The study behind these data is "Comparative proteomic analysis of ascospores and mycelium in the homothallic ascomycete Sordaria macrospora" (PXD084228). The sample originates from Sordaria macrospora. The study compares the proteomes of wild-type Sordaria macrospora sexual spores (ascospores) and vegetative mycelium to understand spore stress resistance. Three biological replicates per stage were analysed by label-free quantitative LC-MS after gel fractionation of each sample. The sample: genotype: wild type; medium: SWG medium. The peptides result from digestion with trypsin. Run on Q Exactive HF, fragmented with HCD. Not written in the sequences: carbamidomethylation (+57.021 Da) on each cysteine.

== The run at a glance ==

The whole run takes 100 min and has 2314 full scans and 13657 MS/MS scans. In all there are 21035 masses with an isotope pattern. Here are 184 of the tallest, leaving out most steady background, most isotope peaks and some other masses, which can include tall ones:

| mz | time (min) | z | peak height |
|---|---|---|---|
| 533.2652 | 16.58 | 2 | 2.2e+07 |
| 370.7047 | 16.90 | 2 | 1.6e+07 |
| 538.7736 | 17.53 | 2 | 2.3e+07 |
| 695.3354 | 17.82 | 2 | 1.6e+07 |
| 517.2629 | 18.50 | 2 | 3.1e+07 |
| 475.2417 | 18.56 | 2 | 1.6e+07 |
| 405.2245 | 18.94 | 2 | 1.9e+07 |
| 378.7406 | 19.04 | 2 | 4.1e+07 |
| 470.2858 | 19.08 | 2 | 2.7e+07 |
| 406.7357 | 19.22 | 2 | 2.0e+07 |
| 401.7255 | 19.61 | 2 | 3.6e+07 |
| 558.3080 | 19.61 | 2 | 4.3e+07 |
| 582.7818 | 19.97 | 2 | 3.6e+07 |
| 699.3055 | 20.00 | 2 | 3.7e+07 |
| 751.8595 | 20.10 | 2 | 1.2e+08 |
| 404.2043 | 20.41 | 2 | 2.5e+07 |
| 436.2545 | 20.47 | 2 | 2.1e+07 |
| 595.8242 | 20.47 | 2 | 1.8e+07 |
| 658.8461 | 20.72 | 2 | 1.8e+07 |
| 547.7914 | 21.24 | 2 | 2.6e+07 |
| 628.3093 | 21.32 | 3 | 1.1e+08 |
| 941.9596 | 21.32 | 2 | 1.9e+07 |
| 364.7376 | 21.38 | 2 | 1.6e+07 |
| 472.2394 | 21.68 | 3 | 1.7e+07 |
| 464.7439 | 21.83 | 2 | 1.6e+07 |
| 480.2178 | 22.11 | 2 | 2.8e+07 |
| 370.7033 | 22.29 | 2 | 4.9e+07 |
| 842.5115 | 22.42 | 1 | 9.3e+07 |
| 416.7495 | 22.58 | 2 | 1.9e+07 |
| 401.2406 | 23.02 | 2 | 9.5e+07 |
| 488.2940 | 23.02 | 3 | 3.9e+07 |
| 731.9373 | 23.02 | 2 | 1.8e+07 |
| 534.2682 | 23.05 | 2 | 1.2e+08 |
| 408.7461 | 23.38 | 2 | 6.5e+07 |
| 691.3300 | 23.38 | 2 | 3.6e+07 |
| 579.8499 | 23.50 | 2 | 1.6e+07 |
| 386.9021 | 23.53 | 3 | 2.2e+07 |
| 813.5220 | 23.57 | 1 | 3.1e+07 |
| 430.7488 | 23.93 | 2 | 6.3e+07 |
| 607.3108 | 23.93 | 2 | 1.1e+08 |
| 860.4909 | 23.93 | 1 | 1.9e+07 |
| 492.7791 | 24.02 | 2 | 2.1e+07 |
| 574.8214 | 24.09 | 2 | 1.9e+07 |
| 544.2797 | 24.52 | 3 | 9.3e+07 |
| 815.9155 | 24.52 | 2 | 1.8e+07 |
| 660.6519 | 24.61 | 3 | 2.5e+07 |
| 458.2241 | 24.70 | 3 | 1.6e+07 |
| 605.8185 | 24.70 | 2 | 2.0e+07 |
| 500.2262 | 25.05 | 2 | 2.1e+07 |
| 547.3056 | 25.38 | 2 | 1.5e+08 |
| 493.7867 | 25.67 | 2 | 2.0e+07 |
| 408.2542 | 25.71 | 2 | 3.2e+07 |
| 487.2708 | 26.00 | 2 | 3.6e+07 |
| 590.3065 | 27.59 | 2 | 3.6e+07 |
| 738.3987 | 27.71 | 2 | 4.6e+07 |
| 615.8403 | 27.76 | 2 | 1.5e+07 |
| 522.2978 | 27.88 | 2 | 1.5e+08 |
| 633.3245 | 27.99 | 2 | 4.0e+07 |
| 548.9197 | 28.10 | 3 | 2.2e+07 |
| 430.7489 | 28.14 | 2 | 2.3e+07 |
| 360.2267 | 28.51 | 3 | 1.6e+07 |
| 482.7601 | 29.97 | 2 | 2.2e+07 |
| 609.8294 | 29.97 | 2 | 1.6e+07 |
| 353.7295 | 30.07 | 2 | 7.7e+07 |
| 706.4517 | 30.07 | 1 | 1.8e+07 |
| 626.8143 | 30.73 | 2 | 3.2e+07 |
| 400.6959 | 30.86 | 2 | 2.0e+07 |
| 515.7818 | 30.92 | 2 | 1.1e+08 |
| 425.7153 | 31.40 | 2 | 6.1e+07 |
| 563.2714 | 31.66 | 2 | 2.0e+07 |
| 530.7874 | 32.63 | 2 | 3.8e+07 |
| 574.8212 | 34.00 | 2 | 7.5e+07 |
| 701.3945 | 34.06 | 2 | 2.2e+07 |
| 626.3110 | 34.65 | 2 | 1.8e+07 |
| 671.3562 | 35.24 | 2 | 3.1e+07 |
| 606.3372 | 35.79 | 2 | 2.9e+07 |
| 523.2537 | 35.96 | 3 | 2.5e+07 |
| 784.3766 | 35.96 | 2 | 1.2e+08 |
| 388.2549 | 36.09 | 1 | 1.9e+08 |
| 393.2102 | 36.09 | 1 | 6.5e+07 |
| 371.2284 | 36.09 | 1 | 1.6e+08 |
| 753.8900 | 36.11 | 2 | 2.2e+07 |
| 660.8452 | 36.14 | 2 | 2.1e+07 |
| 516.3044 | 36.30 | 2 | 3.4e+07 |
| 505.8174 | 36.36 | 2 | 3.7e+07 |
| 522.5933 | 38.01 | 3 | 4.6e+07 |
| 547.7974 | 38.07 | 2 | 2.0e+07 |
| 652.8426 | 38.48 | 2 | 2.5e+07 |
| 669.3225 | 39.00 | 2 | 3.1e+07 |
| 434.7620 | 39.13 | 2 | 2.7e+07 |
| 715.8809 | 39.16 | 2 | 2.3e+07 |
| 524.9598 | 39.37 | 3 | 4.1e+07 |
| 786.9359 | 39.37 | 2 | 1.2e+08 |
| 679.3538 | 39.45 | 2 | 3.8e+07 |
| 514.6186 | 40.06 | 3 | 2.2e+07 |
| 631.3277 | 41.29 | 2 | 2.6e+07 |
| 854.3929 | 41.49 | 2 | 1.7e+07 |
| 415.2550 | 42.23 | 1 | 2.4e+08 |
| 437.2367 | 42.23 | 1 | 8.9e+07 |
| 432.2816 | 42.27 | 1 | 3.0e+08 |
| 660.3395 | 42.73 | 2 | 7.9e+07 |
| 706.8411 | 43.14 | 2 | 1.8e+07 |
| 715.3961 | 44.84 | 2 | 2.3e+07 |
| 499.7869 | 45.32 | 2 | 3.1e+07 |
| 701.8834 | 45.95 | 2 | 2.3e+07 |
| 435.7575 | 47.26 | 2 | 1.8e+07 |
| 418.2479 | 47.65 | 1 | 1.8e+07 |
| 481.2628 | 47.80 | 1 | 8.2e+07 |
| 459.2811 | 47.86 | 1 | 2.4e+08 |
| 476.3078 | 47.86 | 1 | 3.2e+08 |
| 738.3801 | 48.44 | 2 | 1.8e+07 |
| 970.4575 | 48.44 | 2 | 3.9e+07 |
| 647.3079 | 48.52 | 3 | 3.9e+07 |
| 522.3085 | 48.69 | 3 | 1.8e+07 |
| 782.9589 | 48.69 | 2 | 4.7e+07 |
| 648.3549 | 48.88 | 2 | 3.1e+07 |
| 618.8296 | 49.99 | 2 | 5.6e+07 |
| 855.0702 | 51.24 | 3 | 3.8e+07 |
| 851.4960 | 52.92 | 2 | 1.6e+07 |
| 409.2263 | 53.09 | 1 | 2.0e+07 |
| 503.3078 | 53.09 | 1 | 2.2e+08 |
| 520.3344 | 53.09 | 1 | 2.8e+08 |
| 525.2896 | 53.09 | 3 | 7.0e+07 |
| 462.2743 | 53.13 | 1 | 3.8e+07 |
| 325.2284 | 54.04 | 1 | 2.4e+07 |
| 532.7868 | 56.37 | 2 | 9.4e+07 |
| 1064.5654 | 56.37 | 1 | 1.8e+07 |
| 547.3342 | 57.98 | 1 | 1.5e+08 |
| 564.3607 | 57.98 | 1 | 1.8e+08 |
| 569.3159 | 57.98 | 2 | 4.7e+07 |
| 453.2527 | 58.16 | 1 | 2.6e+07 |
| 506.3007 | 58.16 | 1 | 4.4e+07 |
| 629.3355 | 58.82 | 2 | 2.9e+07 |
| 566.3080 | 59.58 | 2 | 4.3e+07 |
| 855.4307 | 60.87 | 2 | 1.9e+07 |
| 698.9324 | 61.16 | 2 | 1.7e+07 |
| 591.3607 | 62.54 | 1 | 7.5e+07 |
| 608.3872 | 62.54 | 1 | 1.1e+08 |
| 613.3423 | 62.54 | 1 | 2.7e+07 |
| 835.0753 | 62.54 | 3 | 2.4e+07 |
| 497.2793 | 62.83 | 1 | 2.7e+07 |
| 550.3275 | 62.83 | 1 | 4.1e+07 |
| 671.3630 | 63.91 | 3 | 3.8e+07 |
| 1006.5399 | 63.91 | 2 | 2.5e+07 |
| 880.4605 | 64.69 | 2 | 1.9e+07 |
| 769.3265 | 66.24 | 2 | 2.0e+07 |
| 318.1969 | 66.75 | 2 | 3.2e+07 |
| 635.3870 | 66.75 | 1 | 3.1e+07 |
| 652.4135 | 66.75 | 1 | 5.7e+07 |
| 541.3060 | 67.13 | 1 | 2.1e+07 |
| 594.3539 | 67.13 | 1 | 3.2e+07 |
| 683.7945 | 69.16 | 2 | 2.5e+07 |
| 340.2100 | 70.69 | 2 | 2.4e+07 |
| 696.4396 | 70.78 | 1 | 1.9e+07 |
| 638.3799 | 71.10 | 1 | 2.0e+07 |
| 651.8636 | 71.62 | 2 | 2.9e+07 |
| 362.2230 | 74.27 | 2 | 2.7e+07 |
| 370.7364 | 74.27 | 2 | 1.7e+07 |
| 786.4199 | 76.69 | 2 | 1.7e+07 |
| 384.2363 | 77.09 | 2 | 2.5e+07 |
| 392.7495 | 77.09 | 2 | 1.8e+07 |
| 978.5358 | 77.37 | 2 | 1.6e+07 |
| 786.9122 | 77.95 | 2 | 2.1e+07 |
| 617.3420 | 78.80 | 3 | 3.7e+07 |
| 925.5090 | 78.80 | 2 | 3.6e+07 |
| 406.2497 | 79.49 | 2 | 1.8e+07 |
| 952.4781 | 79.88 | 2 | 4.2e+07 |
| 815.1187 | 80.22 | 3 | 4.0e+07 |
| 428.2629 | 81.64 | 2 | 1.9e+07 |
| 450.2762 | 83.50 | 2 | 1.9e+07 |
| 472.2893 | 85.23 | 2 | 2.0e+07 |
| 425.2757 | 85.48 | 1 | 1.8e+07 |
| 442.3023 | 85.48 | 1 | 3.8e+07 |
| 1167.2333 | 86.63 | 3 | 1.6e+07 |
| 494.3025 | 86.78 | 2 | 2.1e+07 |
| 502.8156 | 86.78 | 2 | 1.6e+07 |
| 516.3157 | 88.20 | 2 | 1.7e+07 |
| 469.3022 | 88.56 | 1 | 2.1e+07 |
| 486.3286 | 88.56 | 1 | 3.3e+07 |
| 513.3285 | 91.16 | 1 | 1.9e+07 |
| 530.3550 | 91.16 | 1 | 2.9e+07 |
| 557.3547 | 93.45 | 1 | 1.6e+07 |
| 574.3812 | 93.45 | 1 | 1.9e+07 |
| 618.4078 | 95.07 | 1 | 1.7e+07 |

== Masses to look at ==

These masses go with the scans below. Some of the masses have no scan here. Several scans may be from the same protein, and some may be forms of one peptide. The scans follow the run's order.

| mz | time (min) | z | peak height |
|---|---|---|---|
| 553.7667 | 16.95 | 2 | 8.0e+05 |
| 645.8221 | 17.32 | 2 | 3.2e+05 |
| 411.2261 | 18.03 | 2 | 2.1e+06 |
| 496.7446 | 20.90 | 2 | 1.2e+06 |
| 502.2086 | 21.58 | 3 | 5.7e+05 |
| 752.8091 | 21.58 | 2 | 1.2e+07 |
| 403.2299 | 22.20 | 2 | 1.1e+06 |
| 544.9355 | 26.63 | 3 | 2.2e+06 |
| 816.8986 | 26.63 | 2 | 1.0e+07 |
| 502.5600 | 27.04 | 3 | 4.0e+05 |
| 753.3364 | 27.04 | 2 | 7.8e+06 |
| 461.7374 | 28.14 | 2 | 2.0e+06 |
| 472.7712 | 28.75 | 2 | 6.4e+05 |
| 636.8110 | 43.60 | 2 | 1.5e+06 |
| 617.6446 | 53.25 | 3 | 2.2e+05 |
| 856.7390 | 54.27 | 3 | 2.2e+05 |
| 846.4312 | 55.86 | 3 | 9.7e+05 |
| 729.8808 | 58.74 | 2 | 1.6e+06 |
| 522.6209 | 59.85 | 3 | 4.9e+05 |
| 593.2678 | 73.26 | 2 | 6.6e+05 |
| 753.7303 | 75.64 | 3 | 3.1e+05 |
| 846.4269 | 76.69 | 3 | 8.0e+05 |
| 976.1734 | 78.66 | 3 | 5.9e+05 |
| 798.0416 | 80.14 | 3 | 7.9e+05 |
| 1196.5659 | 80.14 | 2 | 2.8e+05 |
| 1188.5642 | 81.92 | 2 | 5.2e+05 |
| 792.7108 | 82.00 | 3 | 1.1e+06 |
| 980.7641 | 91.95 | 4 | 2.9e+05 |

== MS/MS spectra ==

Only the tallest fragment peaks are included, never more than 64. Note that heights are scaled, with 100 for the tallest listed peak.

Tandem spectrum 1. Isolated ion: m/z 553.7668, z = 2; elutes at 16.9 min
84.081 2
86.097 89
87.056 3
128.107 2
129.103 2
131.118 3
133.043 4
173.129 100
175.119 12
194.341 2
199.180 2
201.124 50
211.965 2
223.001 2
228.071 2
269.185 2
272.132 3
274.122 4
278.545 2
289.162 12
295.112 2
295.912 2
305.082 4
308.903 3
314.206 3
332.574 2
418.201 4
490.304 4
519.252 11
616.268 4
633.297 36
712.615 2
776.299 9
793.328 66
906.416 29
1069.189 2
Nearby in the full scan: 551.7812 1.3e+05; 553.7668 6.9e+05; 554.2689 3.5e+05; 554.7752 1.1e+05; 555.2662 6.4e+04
Peptide call: SLICNTENR
P(correct): 0.99
Close rivals: none close
Peak annotations:
ion	m/z
imm L/I	86.097
imm N	87.056
imm C(cam)	133.043
a2+	173.129
y1+	175.119
b2+	201.124
y2-NH3+	272.132
internal-IC	274.122
y2+	289.162
b3+	314.206
y3+	418.201
y4+	519.252
y5-NH3+	616.268
y5+	633.297
y6-NH3+	776.299
y6+	793.328
y7+	906.416

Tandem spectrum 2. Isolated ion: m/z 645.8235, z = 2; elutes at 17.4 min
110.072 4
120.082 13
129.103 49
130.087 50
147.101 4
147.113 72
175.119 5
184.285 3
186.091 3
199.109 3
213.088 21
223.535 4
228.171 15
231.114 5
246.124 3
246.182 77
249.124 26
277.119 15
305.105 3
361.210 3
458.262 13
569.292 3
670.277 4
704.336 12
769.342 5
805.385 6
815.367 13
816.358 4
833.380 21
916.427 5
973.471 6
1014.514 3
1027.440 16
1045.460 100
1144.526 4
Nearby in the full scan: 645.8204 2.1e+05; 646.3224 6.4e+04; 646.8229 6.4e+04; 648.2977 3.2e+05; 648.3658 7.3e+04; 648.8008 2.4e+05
Peptide call: EFVGRDEPDVK
P(correct): 0.99
Close rivals: none close
Peak annotations:
ion	m/z
imm F	120.082
y1-H2O+	129.103
y1-NH3+	130.087
y1+	147.113
internal-PD	213.088
y2-H2O+	228.171
y2+	246.182
a2+	249.124
b2+	277.119
y3+	361.210
y4+	458.262
y5-H2O+	569.292
b6+	704.336
a7+	805.385
b7-H2O+	815.367
b7-NH3+	816.358
b7+	833.380
y9+	1014.514
b9-H2O+	1027.440
b9+	1045.460
b10+	1144.526

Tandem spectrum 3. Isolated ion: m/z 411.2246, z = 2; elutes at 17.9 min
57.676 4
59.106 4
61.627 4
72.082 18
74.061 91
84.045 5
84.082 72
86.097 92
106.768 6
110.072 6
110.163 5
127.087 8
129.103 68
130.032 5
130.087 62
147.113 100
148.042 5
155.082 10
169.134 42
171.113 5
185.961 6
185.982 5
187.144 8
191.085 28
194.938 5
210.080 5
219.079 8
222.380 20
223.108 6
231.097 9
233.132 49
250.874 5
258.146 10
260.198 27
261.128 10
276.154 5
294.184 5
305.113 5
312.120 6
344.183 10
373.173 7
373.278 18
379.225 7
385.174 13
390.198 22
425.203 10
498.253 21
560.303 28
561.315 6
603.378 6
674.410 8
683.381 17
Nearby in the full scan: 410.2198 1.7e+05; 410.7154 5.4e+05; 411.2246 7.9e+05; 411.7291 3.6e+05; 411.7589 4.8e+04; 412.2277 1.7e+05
Peptide call: M[+15.9949]ATELLK
P(correct): 0.99
Close rivals: none close
Peak annotations:
ion	m/z
imm T	74.061
imm E-H2O	84.045
imm K-NH3	84.082
imm L/I	86.097
y1-H2O+	129.103
y1-NH3+	130.087
y1+	147.113
b2-CH4SO+	155.082
a2+	191.085
b2+	219.079
y2+	260.198
internal-TEL	344.183
y3+	373.278
prec-CH4SO++	379.225
b4-CH4SO+	385.174
y5+	603.378
y6+	674.410

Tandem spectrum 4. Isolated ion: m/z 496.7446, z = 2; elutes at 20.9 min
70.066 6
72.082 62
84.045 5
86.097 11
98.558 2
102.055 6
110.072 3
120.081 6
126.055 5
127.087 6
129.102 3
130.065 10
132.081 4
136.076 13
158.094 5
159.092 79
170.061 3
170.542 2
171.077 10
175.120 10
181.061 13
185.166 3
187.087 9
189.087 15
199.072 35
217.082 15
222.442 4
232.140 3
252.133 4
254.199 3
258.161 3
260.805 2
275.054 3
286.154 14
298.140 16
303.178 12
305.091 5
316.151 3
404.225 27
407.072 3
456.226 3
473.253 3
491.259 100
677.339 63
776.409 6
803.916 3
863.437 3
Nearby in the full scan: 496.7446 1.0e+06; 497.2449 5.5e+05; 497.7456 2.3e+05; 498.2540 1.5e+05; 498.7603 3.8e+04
Peptide call: ESVWSTAGR
P(correct): 0.99
Close rivals: none close
Peak annotations:
ion	m/z
imm V	72.082
imm E-H2O	84.045
a1+	102.055
y1-NH3+	158.094
imm W	159.092
y1+	175.120
a2+	189.087
b2-H2O+	199.072
b2+	217.082
y2+	232.140
y3-NH3+	286.154
b3-H2O+	298.140
y3+	303.178
b3+	316.151
y4+	404.225
y5-H2O+	473.253
y5+	491.259
y6+	677.339
y7+	776.409
y8+	863.437

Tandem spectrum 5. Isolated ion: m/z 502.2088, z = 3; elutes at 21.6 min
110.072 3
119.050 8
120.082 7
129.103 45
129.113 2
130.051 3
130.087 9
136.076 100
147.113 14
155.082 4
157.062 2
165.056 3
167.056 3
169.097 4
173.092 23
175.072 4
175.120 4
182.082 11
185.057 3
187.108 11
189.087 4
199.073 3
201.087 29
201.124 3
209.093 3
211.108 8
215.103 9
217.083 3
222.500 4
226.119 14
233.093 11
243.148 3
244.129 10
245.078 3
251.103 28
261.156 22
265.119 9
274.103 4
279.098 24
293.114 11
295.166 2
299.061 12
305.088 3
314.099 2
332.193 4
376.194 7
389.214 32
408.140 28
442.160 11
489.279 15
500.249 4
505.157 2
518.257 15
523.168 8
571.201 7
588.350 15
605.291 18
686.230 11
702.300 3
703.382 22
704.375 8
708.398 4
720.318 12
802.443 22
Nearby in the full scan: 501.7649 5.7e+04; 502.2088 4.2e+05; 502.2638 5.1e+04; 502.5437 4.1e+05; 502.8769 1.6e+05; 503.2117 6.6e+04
Peptide call: YDYEDVDSEGANK
P(correct): 0.99
Close rivals: none close
Peak annotations:
ion	m/z
y1-H2O+	129.103
y1-NH3+	130.087
imm Y	136.076
y1+	147.113
internal-DV-CO	187.108
internal-SE-CO	189.087
internal-SE-H2O	199.073
internal-DV	215.103
internal-SE	217.083
y2-H2O+	243.148
y2-NH3+	244.129
internal-ED	245.078
a2+	251.103
y2+	261.156
internal-YE-CO	265.119
internal-SEG	274.103
b2+	279.098
internal-YE	293.114
y3+	332.193
y4+	389.214
internal-DYE	408.140
b3+	442.160
y5-H2O+	500.249
y5+	518.257
internal-DYED	523.168
b4+	571.201
y6+	605.291
b5+	686.230
y7-H2O+	702.300
y7+	720.318

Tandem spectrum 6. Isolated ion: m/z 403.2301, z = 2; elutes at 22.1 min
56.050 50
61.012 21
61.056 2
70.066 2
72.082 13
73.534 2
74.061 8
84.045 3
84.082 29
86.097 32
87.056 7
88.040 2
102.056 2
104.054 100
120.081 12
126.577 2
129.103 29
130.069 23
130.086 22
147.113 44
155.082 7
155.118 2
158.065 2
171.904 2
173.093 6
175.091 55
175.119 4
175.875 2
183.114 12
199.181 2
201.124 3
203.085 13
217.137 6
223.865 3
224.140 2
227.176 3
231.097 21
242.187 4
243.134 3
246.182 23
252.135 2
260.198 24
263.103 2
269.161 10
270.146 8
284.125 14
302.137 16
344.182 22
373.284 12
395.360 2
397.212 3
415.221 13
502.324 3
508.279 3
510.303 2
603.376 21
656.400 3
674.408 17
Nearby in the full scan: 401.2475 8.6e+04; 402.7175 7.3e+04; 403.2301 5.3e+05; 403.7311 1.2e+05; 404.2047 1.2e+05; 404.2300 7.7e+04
Compared with scan 3, the neutral mass is about 15.99 Da lighter. Recurring here: scan 3's y1+, y2+, y3+, y5+ and y6+. Shifted by that mass: that scan's b2+ to 203.085.
Peptide call: MATELLK
P(correct): 0.99
Close rivals: none close
Peak annotations:
ion	m/z
imm T	74.061
imm E-H2O	84.045
imm K-NH3	84.082
imm L/I	86.097
imm E	102.056
imm M	104.054
y1-H2O+	129.103
y1-NH3+	130.086
y1+	147.113
internal-AT-H2O	155.082
internal-AT	173.093
a2+	175.091
internal-LL-CO	199.181
b2+	203.085
internal-LL	227.176
internal-TE	231.097
y2-H2O+	242.187
internal-EL	243.134
y2+	260.198
internal-ATE-H2O	284.125
internal-ATE	302.137
internal-TEL	344.182
y3+	373.284
internal-ATEL	415.221
y4+	502.324
y5+	603.376
y6-H2O+	656.400
y6+	674.408

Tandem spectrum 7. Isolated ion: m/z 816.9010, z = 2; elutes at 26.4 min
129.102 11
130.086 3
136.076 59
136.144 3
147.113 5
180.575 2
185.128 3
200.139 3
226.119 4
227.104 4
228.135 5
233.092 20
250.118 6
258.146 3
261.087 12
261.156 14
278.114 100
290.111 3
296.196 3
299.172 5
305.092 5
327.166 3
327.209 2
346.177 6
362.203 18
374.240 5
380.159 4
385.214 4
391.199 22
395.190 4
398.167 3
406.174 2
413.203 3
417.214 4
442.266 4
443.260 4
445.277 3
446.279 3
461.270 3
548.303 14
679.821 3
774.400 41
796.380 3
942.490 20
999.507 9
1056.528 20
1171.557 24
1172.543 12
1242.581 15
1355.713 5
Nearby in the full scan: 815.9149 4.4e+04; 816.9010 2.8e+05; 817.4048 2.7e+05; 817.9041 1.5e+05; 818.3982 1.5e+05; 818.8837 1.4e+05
Peptide call: YNLAN[+0.9840]GGPAPESVTNK
P(correct): 0.99
Close rivals: none close
Peak annotations:
ion	m/z
y1-H2O+	129.102
y1-NH3+	130.086
imm Y	136.076
y1+	147.113
internal-LA	185.128
internal-NL-CO	200.139
internal-GPA	226.119
internal-PE	227.104
internal-NL	228.135
a2+	250.118
b2-NH3+	261.087
y2+	261.156
b2+	278.114
internal-NLA	299.172
y3+	362.203
b3+	391.199
internal-PAPE	395.190
internal-PESV	413.203
y4-H2O+	443.260
y4+	461.270
y5+	548.303
y7+	774.400
y9+	942.490
y10+	999.507
y11+	1056.528
y12+	1171.557
y13+	1242.581

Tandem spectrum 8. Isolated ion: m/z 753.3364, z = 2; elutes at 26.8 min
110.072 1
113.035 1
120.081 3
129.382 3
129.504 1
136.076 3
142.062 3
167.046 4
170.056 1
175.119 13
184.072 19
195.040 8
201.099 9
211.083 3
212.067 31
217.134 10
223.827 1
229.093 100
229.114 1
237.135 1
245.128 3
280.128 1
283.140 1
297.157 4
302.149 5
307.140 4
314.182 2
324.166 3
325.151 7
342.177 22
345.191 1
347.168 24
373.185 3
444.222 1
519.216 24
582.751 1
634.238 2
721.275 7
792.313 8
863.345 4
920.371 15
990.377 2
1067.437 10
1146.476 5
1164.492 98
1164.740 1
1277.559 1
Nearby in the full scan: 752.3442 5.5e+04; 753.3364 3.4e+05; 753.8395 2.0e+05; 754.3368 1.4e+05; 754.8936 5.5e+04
Peptide call: NNIPFGAASDGDGDR
P(correct): 0.99
Close rivals: none close
Peak annotations:
ion	m/z
imm F	120.081
y1+	175.119
a2+	201.099
b2-H2O+	211.083
b2-NH3+	212.067
internal-PF-CO	217.134
b2+	229.093
internal-PF	245.128
internal-PFG	302.149
a3+	314.182
b3-H2O+	324.166
b3-NH3+	325.151
b3+	342.177
y3+	347.168
internal-PFGA	373.185
internal-PFGAA	444.222
y5+	519.216
y12++	582.751
y6+	634.238
y7+	721.275
y8+	792.313
y9+	863.345
y10+	920.371
y11+	1067.437
y12-H2O+	1146.476
y12+	1164.492

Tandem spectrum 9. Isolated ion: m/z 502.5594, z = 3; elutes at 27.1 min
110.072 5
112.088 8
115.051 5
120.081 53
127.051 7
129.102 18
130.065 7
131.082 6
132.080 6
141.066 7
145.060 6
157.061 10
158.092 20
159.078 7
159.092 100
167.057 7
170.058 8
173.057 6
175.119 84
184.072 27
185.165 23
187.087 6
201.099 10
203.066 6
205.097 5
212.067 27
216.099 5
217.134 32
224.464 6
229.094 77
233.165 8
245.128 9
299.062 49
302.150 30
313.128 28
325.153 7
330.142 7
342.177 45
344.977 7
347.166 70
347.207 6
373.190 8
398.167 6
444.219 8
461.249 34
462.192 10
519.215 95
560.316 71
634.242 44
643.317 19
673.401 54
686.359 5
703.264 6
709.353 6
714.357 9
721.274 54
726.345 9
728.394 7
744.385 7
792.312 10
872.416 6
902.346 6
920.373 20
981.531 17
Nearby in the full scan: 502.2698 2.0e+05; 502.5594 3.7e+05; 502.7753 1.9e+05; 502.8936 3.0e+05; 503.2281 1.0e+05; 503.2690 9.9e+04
Same neutral mass as scan 8, in a different charge state and at about the same time. Shared peaks include scan 8's b3+, y1+, y3+, y5+, y6+, y7+, y8+ and y10+.
Peptide call: NNIPFGAASDGDGDR
P(correct): 0.99
Close rivals: none close
Peak annotations:
ion	m/z
imm R-NH3	112.088
imm F	120.081
internal-AS-CO	131.082
internal-AS-H2O	141.066
internal-DG-CO	145.060
y1-NH3+	158.092
internal-AS	159.078
internal-DG	173.057
y1+	175.119
a2+	201.099
internal-SD	203.066
internal-FG	205.097
b2-NH3+	212.067
internal-PF-CO	217.134
b2+	229.094
internal-PF	245.128
internal-PFG	302.150
b3-NH3+	325.153
y3-NH3+	330.142
b3+	342.177
y3+	347.166
y4+	462.192
y5+	519.215
y6+	634.242
b6+	643.317
a7+	686.359
y7-H2O+	703.264
b7+	714.357
y7+	721.274
y8+	792.312
y10+	920.373

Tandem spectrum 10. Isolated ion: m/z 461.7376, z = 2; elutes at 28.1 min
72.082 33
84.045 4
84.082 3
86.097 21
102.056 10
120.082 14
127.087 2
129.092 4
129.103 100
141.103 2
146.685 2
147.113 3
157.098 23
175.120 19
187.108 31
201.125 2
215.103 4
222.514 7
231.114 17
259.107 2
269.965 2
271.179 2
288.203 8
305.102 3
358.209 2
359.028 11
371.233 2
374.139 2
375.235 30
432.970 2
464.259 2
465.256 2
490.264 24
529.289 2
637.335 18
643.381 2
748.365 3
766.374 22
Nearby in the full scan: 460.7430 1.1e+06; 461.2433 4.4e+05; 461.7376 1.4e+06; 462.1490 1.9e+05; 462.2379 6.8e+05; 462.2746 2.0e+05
Peptide call: GVEFDSLR
P(correct): 0.99
Close rivals: none close
Peak annotations:
ion	m/z
imm V	72.082
imm E-H2O	84.045
imm L/I	86.097
imm E	102.056
imm F	120.082
a2+	129.103
b2+	157.098
y1+	175.120
internal-SL	201.125
y2-NH3+	271.179
y2+	288.203
y3-NH3+	358.209
y3+	375.235
y4+	490.264
y5+	637.335
b7+	748.365
y6+	766.374

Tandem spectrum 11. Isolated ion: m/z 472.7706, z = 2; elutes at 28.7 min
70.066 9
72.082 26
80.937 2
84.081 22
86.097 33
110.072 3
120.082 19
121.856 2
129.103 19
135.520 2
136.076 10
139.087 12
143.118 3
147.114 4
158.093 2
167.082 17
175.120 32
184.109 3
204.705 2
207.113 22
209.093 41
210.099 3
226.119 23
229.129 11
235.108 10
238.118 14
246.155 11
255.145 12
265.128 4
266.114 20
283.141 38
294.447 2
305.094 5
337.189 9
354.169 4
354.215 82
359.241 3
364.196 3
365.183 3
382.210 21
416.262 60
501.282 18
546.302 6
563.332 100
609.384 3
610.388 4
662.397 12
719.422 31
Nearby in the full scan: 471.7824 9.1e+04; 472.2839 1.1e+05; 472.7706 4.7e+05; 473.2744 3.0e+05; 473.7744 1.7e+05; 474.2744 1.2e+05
Peptide call: KN[-17.0265]GVFGLAR
P(correct): 0.30
Close rivals: none of these (0.70)
Peak annotations:
ion	m/z
imm V	72.082
imm K-NH3	84.081
imm L/I	86.097
imm F	120.082
y1-NH3+	158.093
y1+	175.120
b2-NH3+	209.093
b2+	226.119
y2-NH3+	229.129
y2+	246.155
a3+	255.145
b3-H2O+	265.128
b3-NH3+	266.114
b3+	283.141
a4+	354.215
y3+	359.241
b4-H2O+	364.196
b4-NH3+	365.183
b4+	382.210
y4+	416.262
y5-NH3+	546.302
y5+	563.332
y6+	662.397
y7+	719.422

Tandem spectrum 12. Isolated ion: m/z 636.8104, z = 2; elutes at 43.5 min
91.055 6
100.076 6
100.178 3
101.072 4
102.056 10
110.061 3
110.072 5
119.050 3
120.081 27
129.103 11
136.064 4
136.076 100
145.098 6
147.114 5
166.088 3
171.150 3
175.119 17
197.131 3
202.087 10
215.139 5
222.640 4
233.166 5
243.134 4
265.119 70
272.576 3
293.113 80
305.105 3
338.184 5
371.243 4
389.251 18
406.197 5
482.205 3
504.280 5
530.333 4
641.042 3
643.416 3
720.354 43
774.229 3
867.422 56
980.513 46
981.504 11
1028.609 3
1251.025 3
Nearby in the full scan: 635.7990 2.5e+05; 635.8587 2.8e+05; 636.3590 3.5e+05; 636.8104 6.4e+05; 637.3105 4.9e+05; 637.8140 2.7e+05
Peptide call: YEIFSEDITR
P(correct): 0.99
Close rivals: none close
Peak annotations:
ion	m/z
imm E	102.056
imm F	120.081
imm Y	136.076
y1+	175.119
internal-IT-H2O	197.131
internal-IT	215.139
internal-EI	243.134
a2+	265.119
b2+	293.113
y3-H2O+	371.243
y3+	389.251
b3+	406.197
y4+	504.280
y6+	720.354
y7+	867.422
y8+	980.513

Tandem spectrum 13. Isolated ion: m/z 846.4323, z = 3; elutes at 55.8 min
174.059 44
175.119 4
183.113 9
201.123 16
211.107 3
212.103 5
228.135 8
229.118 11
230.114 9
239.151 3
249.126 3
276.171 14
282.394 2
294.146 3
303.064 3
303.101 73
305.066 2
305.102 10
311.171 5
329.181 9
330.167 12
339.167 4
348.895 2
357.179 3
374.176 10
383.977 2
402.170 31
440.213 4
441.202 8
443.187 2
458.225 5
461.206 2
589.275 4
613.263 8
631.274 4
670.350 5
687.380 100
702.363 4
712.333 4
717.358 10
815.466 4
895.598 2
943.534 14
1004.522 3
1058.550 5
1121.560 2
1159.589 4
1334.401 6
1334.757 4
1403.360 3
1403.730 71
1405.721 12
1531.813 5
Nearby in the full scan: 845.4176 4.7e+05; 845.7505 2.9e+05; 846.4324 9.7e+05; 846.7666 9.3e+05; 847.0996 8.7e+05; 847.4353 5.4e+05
Peptide call: [+42.0106]-MEVQTVEFKPFTDQKPGTSGLR
P(correct): 0.99
Close rivals: none close
Peak annotations:
ion	m/z
b1+	174.059
y1+	175.119
internal-TV-H2O	183.113
internal-TV	201.123
internal-EV-H2O	211.107
internal-QT-H2O	212.103
internal-VQ	228.135
internal-EV	229.118
internal-QT	230.114
internal-FK	276.171
b2+	303.101
internal-VQT-H2O	311.171
internal-VQT	329.181
internal-TVE	330.167
internal-EVQ-H2O	339.167
internal-EVQ	357.179
a3+	374.176
b3+	402.170
internal-EVQT	458.225
internal-PFTD	461.206
b5-H2O+	613.263
b5+	631.274
y7-NH3+	670.350
y7+	687.380
y13++	702.363
b6-H2O+	712.333
internal-PFTDQK	717.358
y8+	815.466
y9+	943.534
y18++	1004.522
y10+	1058.550
y11+	1159.589
y13+	1403.730
y14+	1531.813

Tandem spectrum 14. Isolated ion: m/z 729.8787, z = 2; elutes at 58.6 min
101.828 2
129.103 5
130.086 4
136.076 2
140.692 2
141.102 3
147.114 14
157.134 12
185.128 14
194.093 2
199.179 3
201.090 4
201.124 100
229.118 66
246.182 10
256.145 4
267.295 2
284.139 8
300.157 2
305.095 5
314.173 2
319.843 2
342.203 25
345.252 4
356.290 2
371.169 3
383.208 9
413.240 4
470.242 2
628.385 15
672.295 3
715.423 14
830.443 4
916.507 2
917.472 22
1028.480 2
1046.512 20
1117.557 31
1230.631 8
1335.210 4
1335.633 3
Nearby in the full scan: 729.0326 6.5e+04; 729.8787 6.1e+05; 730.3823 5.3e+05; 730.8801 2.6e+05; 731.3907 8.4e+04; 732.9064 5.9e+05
Peptide call: DILAESDSPWVVK
P(correct): 0.99
Close rivals: none close
Peak annotations:
ion	m/z
y1-H2O+	129.103
y1-NH3+	130.086
y1+	147.114
internal-LA-CO	157.134
internal-LA	185.128
a2+	201.124
b2+	229.118
y2+	246.182
internal-PW-CO	256.145
internal-PW	284.139
internal-LAE	314.173
b3+	342.203
y3+	345.252
internal-SPW	371.169
internal-PWV	383.208
b4+	413.240
internal-SPWV	470.242
y5+	628.385
y6+	715.423
y7+	830.443
y8+	917.472
y9+	1046.512
y10+	1117.557
y11+	1230.631

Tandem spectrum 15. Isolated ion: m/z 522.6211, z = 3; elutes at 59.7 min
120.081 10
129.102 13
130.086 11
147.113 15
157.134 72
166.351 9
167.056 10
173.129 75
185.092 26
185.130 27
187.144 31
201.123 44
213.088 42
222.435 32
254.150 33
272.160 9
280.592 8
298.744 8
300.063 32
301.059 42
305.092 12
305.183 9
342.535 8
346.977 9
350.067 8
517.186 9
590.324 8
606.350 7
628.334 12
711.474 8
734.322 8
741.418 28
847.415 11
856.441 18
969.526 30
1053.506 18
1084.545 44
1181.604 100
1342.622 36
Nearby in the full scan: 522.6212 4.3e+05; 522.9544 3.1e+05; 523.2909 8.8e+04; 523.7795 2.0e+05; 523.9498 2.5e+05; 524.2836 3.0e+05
Peptide call: IASIPDIDISTIGTK plus a sodium ion in place of a proton (+21.982 Da), site not determined
P(correct): 0.90
Close rivals: none close
Peak annotations:
ion	m/z
y1-H2O+	129.102
y1-NH3+	130.086
y1+	147.113
a2+	157.134
internal-PD-CO	185.092
b2+	185.130
y4-NH3++	201.123
internal-PD	213.088
b3-H2O+	254.150
b3+	272.160
y3+	305.183
y6+	606.350
b8+	847.415
y8+	856.441
y9+	969.526
y10+	1084.545
y11+	1181.604

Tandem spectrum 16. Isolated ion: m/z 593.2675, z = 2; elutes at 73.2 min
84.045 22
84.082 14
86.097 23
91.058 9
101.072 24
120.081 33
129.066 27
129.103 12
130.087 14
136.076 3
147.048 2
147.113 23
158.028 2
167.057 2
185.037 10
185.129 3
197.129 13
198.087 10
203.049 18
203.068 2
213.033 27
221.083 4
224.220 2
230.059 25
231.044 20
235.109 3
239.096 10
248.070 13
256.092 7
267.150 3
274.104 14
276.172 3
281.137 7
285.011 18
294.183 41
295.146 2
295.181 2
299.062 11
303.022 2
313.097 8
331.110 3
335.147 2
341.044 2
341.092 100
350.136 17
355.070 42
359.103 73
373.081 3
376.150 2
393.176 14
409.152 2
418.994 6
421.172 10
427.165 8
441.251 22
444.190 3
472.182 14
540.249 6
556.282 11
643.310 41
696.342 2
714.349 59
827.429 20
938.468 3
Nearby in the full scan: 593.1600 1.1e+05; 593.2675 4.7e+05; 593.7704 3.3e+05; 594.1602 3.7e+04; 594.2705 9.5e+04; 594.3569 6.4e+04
Peptide call: CSQ[-17.0265]LASDFFK
P(correct): 0.75
Close rivals: none of these (0.25)
Peak annotations:
ion	m/z
imm K-NH3	84.082
imm L/I	86.097
imm F	120.081
y1-H2O+	129.103
y1-NH3+	130.087
y1+	147.113
internal-LA	185.129
internal-SD	203.068
b2-H2O+	230.059
b2+	248.070
internal-ASD-H2O	256.092
internal-FF-CO	267.150
internal-ASD	274.104
y2-H2O+	276.172
y2+	294.183
internal-FF	295.146
a3+	331.110
b3-H2O+	341.092
internal-SDF	350.136
b3+	359.103
internal-ASDF	421.172
y3+	441.251
a4+	444.190
b4+	472.182
y4+	556.282
y5+	643.310
y6-H2O+	696.342
y6+	714.349
y7+	827.429
y8+	938.468

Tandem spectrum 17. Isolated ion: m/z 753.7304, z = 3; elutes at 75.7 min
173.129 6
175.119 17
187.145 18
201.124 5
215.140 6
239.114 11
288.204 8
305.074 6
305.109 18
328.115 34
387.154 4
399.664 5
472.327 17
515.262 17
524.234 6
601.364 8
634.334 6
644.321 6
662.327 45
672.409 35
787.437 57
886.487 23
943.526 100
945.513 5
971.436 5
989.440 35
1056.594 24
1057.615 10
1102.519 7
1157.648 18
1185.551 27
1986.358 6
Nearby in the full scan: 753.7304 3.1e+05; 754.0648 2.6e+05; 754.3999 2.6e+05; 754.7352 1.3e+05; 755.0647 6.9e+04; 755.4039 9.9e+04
Peptide call: HTLYFPDDITLGVDAEALIR
P(correct): 0.99
Close rivals: none close
Peak annotations:
ion	m/z
y1+	175.119
internal-TL-CO	187.145
internal-TL	215.140
b2+	239.114
y2+	288.204
internal-PDD	328.115
internal-DAEA	387.154
y4+	472.327
b4+	515.262
y5+	601.364
a5+	634.334
b5-H2O+	644.321
b5+	662.327
y6+	672.409
y7+	787.437
y8+	886.487
y9+	943.526
b8-H2O+	971.436
b8+	989.440
y10+	1056.594
b9+	1102.519
y11+	1157.648
b10-H2O+	1185.551

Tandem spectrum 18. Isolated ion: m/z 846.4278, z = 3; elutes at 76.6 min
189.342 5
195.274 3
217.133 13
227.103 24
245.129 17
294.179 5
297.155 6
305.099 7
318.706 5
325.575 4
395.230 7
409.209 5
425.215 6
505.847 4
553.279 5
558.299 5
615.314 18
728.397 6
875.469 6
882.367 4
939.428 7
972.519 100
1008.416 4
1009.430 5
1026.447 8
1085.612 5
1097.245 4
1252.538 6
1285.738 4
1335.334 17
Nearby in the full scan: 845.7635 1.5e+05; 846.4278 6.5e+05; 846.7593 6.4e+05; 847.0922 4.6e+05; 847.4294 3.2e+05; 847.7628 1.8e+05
Peptide call: GAAGPAQQEESPELSLPFIGYTFK
P(correct): 0.99
Close rivals: none close
Peak annotations:
ion	m/z
internal-PF-CO	217.133
internal-PE	227.103
internal-PF	245.129
y2+	294.179
internal-PAQ	297.155
y3+	395.230
b6+	425.215
b7+	553.279
y4+	558.299
y5+	615.314
y6+	728.397
y7+	875.469
b10+	939.428
y8+	972.519
b11-NH3+	1009.430
b11+	1026.447
y9+	1085.612
b13+	1252.538
y11+	1285.738

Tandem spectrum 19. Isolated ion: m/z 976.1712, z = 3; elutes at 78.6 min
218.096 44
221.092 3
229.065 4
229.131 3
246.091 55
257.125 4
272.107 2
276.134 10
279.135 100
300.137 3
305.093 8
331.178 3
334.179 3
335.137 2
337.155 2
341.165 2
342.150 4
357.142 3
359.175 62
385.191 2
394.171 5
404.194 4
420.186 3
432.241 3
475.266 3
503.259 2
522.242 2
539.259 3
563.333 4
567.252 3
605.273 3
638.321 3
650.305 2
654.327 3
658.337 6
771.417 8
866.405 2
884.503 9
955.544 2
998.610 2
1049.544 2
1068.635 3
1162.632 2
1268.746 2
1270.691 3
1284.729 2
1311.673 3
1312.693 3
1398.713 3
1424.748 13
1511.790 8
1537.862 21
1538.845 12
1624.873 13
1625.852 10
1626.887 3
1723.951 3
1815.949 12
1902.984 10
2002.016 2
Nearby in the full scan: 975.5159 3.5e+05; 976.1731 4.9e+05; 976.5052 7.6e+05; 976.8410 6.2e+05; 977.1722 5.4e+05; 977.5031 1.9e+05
Peptide call: NMIYGAGAFVSPGDSLAIIAHHAQLIPY
P(correct): 0.90
Close rivals: none close
Peak annotations:
ion	m/z
a2+	218.096
internal-YG	221.092
b2-NH3+	229.065
b2+	246.091
internal-GAGA	257.125
internal-GAF	276.134
y2+	279.135
a3+	331.178
internal-IYG	334.179
b3-H2O+	341.165
b3-NH3+	342.150
internal-SPGD	357.142
b3+	359.175
b4+	522.242
b6+	650.305
y9+	1049.544
y10+	1162.632
y17+	1815.949
y18+	1902.984

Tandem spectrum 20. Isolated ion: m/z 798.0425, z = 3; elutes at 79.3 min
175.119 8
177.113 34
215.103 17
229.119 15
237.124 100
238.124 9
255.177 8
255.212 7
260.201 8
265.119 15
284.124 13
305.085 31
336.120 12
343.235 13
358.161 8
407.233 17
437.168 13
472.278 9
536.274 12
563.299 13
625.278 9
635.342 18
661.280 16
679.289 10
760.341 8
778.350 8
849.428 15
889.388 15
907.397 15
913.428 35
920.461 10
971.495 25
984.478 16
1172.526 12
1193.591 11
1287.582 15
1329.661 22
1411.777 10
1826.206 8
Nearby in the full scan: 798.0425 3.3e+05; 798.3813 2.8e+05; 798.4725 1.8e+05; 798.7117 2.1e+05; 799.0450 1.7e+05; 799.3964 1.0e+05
Peptide call: TYGDLEVEVVDSTADYVEM[+15.9949]LK
P(correct): 0.99
Close rivals: none close
Peak annotations:
ion	m/z
internal-VD	215.103
internal-DL	229.119
a2+	237.124
y2+	260.201
b2+	265.119
internal-YGD	336.120
y3-CH4SO+	343.235
internal-DLE	358.161
y3+	407.233
b4+	437.168
y4-CH4SO+	472.278
y4+	536.274
y5+	635.342
b6-H2O+	661.280
b6+	679.289
b7-H2O+	760.341
b7+	778.350
b8-H2O+	889.388
b8+	907.397
y7+	913.428
y8+	984.478
y11+	1287.582

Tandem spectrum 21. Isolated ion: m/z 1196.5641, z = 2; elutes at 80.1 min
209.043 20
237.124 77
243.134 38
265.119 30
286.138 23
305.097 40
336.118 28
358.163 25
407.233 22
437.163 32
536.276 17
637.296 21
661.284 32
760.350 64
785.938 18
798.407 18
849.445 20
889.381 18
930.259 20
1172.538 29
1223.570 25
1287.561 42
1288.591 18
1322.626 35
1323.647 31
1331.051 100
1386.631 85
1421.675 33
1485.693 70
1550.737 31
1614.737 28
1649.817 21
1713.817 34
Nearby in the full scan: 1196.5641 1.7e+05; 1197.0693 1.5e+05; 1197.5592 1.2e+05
The same neutral mass as scan 20, in a different charge state. The peaks in common include that scan's b2+, b4+, y3+, y4+ and y11+.
Peptide call: TYGDLEVEVVDSTADYVEM[+15.9949]LK
P(correct): 0.99
Close rivals: none close
Peak annotations:
ion	m/z
a2+	237.124
internal-LE	243.134
b2+	265.119
internal-GDL	286.138
internal-YGD	336.118
y3+	407.233
b4+	437.163
y4+	536.276
b6-H2O+	661.284
b7-H2O+	760.350
y6+	798.407
b8-H2O+	889.381
y10+	1172.538
y11-CH4SO+	1223.570
y11+	1287.561
y12+	1386.631
y13+	1485.693
y14-CH4SO+	1550.737
y14+	1614.737
y15-CH4SO+	1649.817
y15+	1713.817

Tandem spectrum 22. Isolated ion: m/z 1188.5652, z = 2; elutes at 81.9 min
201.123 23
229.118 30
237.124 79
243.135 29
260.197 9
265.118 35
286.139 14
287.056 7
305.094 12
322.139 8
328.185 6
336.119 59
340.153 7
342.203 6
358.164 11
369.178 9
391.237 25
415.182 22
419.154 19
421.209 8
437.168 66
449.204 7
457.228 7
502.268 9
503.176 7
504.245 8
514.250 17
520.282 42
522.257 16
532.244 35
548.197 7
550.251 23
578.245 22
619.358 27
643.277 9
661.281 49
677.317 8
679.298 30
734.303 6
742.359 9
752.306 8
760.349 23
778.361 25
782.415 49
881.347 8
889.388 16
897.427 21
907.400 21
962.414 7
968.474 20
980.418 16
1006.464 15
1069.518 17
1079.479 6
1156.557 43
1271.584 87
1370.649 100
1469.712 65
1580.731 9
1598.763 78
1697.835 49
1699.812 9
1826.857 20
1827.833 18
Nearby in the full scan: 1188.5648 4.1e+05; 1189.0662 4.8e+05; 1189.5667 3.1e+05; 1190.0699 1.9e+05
Compared with scan 20, this peptide measures about 15.99 Da lighter. Recurring here: that scan's b2+, b4+, b6+, b7+, b8+ and y2+. Moved by the same mass: that scan's y3+ to 391.237, y4+ to 520.282, y5+ to 619.358, y7+ to 897.427, y8+ to 968.474.
Peptide call: TYGDLEVEVVDSTADYVEMLK
P(correct): 0.99
Close rivals: none close
Peak annotations:
ion	m/z
internal-DL-CO	201.123
internal-DL	229.118
a2+	237.124
internal-LE	243.135
y2+	260.197
b2+	265.118
internal-GDL	286.139
b3+	322.139
internal-VEV	328.185
internal-YGD	336.119
internal-DLE-H2O	340.153
internal-LEV	342.203
internal-DLE	358.164
y3+	391.237
internal-GDLE	415.182
b4-H2O+	419.154
b4+	437.168
internal-YGDL	449.204
internal-DLEV	457.228
y4-H2O+	502.268
y4+	520.282
a5+	522.257
b5-H2O+	532.244
b5+	550.251
y5+	619.358
b6-H2O+	661.281
y12-NH3++	677.317
b6+	679.298
b7-H2O+	760.349
b7+	778.361
y6+	782.415
b8-H2O+	889.388
y7+	897.427
b8+	907.400
y8+	968.474
b9+	1006.464
y9+	1069.518
y10+	1156.557
y11+	1271.584
y12+	1370.649
y13+	1469.712
y14-H2O+	1580.731
y14+	1598.763
y15+	1697.835
y16+	1826.857

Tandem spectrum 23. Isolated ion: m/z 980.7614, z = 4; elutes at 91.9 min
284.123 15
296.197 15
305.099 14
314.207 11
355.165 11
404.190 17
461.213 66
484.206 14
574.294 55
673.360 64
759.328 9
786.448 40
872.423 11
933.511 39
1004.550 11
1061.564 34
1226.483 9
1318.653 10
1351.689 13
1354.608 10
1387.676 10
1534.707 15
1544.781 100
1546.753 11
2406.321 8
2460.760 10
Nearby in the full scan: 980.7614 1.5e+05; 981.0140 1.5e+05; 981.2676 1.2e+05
Peptide call: VTVFQQPHYSEAFITSILLSIPEGAEGAFLVIGGDGR isolated at M+1
P(correct): 0.85
Close rivals: none of these (0.15)
Peak annotations:
ion	m/z
internal-PEG	284.123
internal-SIL-H2O	296.197
internal-SIL	314.207
y4+	404.190
y5+	461.213
internal-PEGAE	484.206
y6+	574.294
y7+	673.360
y8+	786.448
y9+	933.511
y10+	1004.550
y11+	1061.564
y14+	1318.653
b12+	1387.676
b13+	1534.707
y16+	1544.781

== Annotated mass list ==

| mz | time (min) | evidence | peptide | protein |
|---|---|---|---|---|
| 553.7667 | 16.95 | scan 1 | SLICNTENR | non-specific serine/threonine protein kinase (A0A8S8ZYZ7) |
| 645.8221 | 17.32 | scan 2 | EFVGRDEPDVK | Phosphoglucomutase (A0A8S8ZTC5) |
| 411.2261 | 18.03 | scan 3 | M[+15.9949]ATELLK | Phosphoglucomutase (A0A8S8ZTC5) |
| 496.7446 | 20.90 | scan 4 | ESVWSTAGR | non-specific serine/threonine protein kinase (A0A8S8ZYZ7) |
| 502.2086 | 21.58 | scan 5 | YDYEDVDSEGANK | Phosphoglucomutase (A0A8S8ZTC5) |
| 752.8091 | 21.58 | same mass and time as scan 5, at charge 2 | YDYEDVDSEGANK | Phosphoglucomutase (A0A8S8ZTC5) |
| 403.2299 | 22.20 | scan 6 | MATELLK | Phosphoglucomutase (A0A8S8ZTC5) |
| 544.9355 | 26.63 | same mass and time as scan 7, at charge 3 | YNLAN[+0.9840]GGPAPESVTNK | Phosphoglucomutase (A0A8S8ZTC5) |
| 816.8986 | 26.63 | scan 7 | YNLAN[+0.9840]GGPAPESVTNK | Phosphoglucomutase (A0A8S8ZTC5) |
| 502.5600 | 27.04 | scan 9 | NNIPFGAASDGDGDR | Phosphoglucomutase (A0A8S8ZTC5) |
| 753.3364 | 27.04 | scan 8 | NNIPFGAASDGDGDR | Phosphoglucomutase (A0A8S8ZTC5) |
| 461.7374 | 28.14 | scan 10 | GVEFDSLR | non-specific serine/threonine protein kinase (A0A8S8ZYZ7) |
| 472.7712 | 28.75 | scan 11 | KN[-17.0265]GVFGLAR (only a guess) | Phosphoglucomutase (A0A8S8ZTC5), if the peptide is right |
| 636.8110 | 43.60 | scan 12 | YEIFSEDITR | non-specific serine/threonine protein kinase (A0A8S8ZYZ7) |
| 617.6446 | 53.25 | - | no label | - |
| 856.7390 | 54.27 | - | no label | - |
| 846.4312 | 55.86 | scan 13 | [+42.0106]-MEVQTVEFKPFTDQKPGTSGLR | Phosphoglucomutase (A0A8S8ZTC5) |
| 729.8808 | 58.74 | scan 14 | DILAESDSPWVVK | non-specific serine/threonine protein kinase (A0A8S8ZYZ7) |
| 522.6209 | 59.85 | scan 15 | IASIPDIDISTIGTK plus a sodium ion in place of a proton (+21.982 Da), site not determined | Phosphoglucomutase (A0A8S8ZTC5) |
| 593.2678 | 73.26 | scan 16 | CSQ[-17.0265]LASDFFK (uncertain) | non-specific serine/threonine protein kinase (A0A8S8ZYZ7), if the peptide is right |
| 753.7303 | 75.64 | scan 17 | HTLYFPDDITLGVDAEALIR | non-specific serine/threonine protein kinase (A0A8S8ZYZ7) |
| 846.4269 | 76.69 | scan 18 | GAAGPAQQEESPELSLPFIGYTFK | non-specific serine/threonine protein kinase (A0A8S8ZYZ7) |
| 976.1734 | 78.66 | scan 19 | NMIYGAGAFVSPGDSLAIIAHHAQLIPY | Phosphoglucomutase (A0A8S8ZTC5) |
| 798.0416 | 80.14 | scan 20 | TYGDLEVEVVDSTADYVEM[+15.9949]LK | Phosphoglucomutase (A0A8S8ZTC5) |
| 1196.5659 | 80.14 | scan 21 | TYGDLEVEVVDSTADYVEM[+15.9949]LK | Phosphoglucomutase (A0A8S8ZTC5) |
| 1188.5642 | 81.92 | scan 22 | TYGDLEVEVVDSTADYVEMLK | Phosphoglucomutase (A0A8S8ZTC5) |
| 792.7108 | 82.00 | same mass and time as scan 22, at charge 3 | TYGDLEVEVVDSTADYVEMLK | Phosphoglucomutase (A0A8S8ZTC5) |
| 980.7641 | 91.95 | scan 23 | VTVFQQPHYSEAFITSILLSIPEGAEGAFLVIGGDGR isolated at M+1 | Phosphoglucomutase (A0A8S8ZTC5) |

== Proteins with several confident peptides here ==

- Scans 1, 4, 10, 12, 14, 17 and 18: 7 peptides of non-specific serine/threonine protein kinase (SMACR_00830, A0A8S8ZYZ7). These scans cover residues 195-203, 271-283, 313-322, 482-510, 527-534 and 575-598 of its 605 residues. Scan 16 may belong here too.
- Scans 2, 3, 5, 6, 7, 8, 9, 13, 15, 19, 20, 21, 22 and 23: 10 peptides of Phosphoglucomutase (SMACR_04221, A0A8S8ZTC5). These scans cover residues 1-22, 25-61, 128-143, 156-191, 270-312, 425-437, 534-540 and 543-553 of its 554 residues. Scan 11 may belong here too.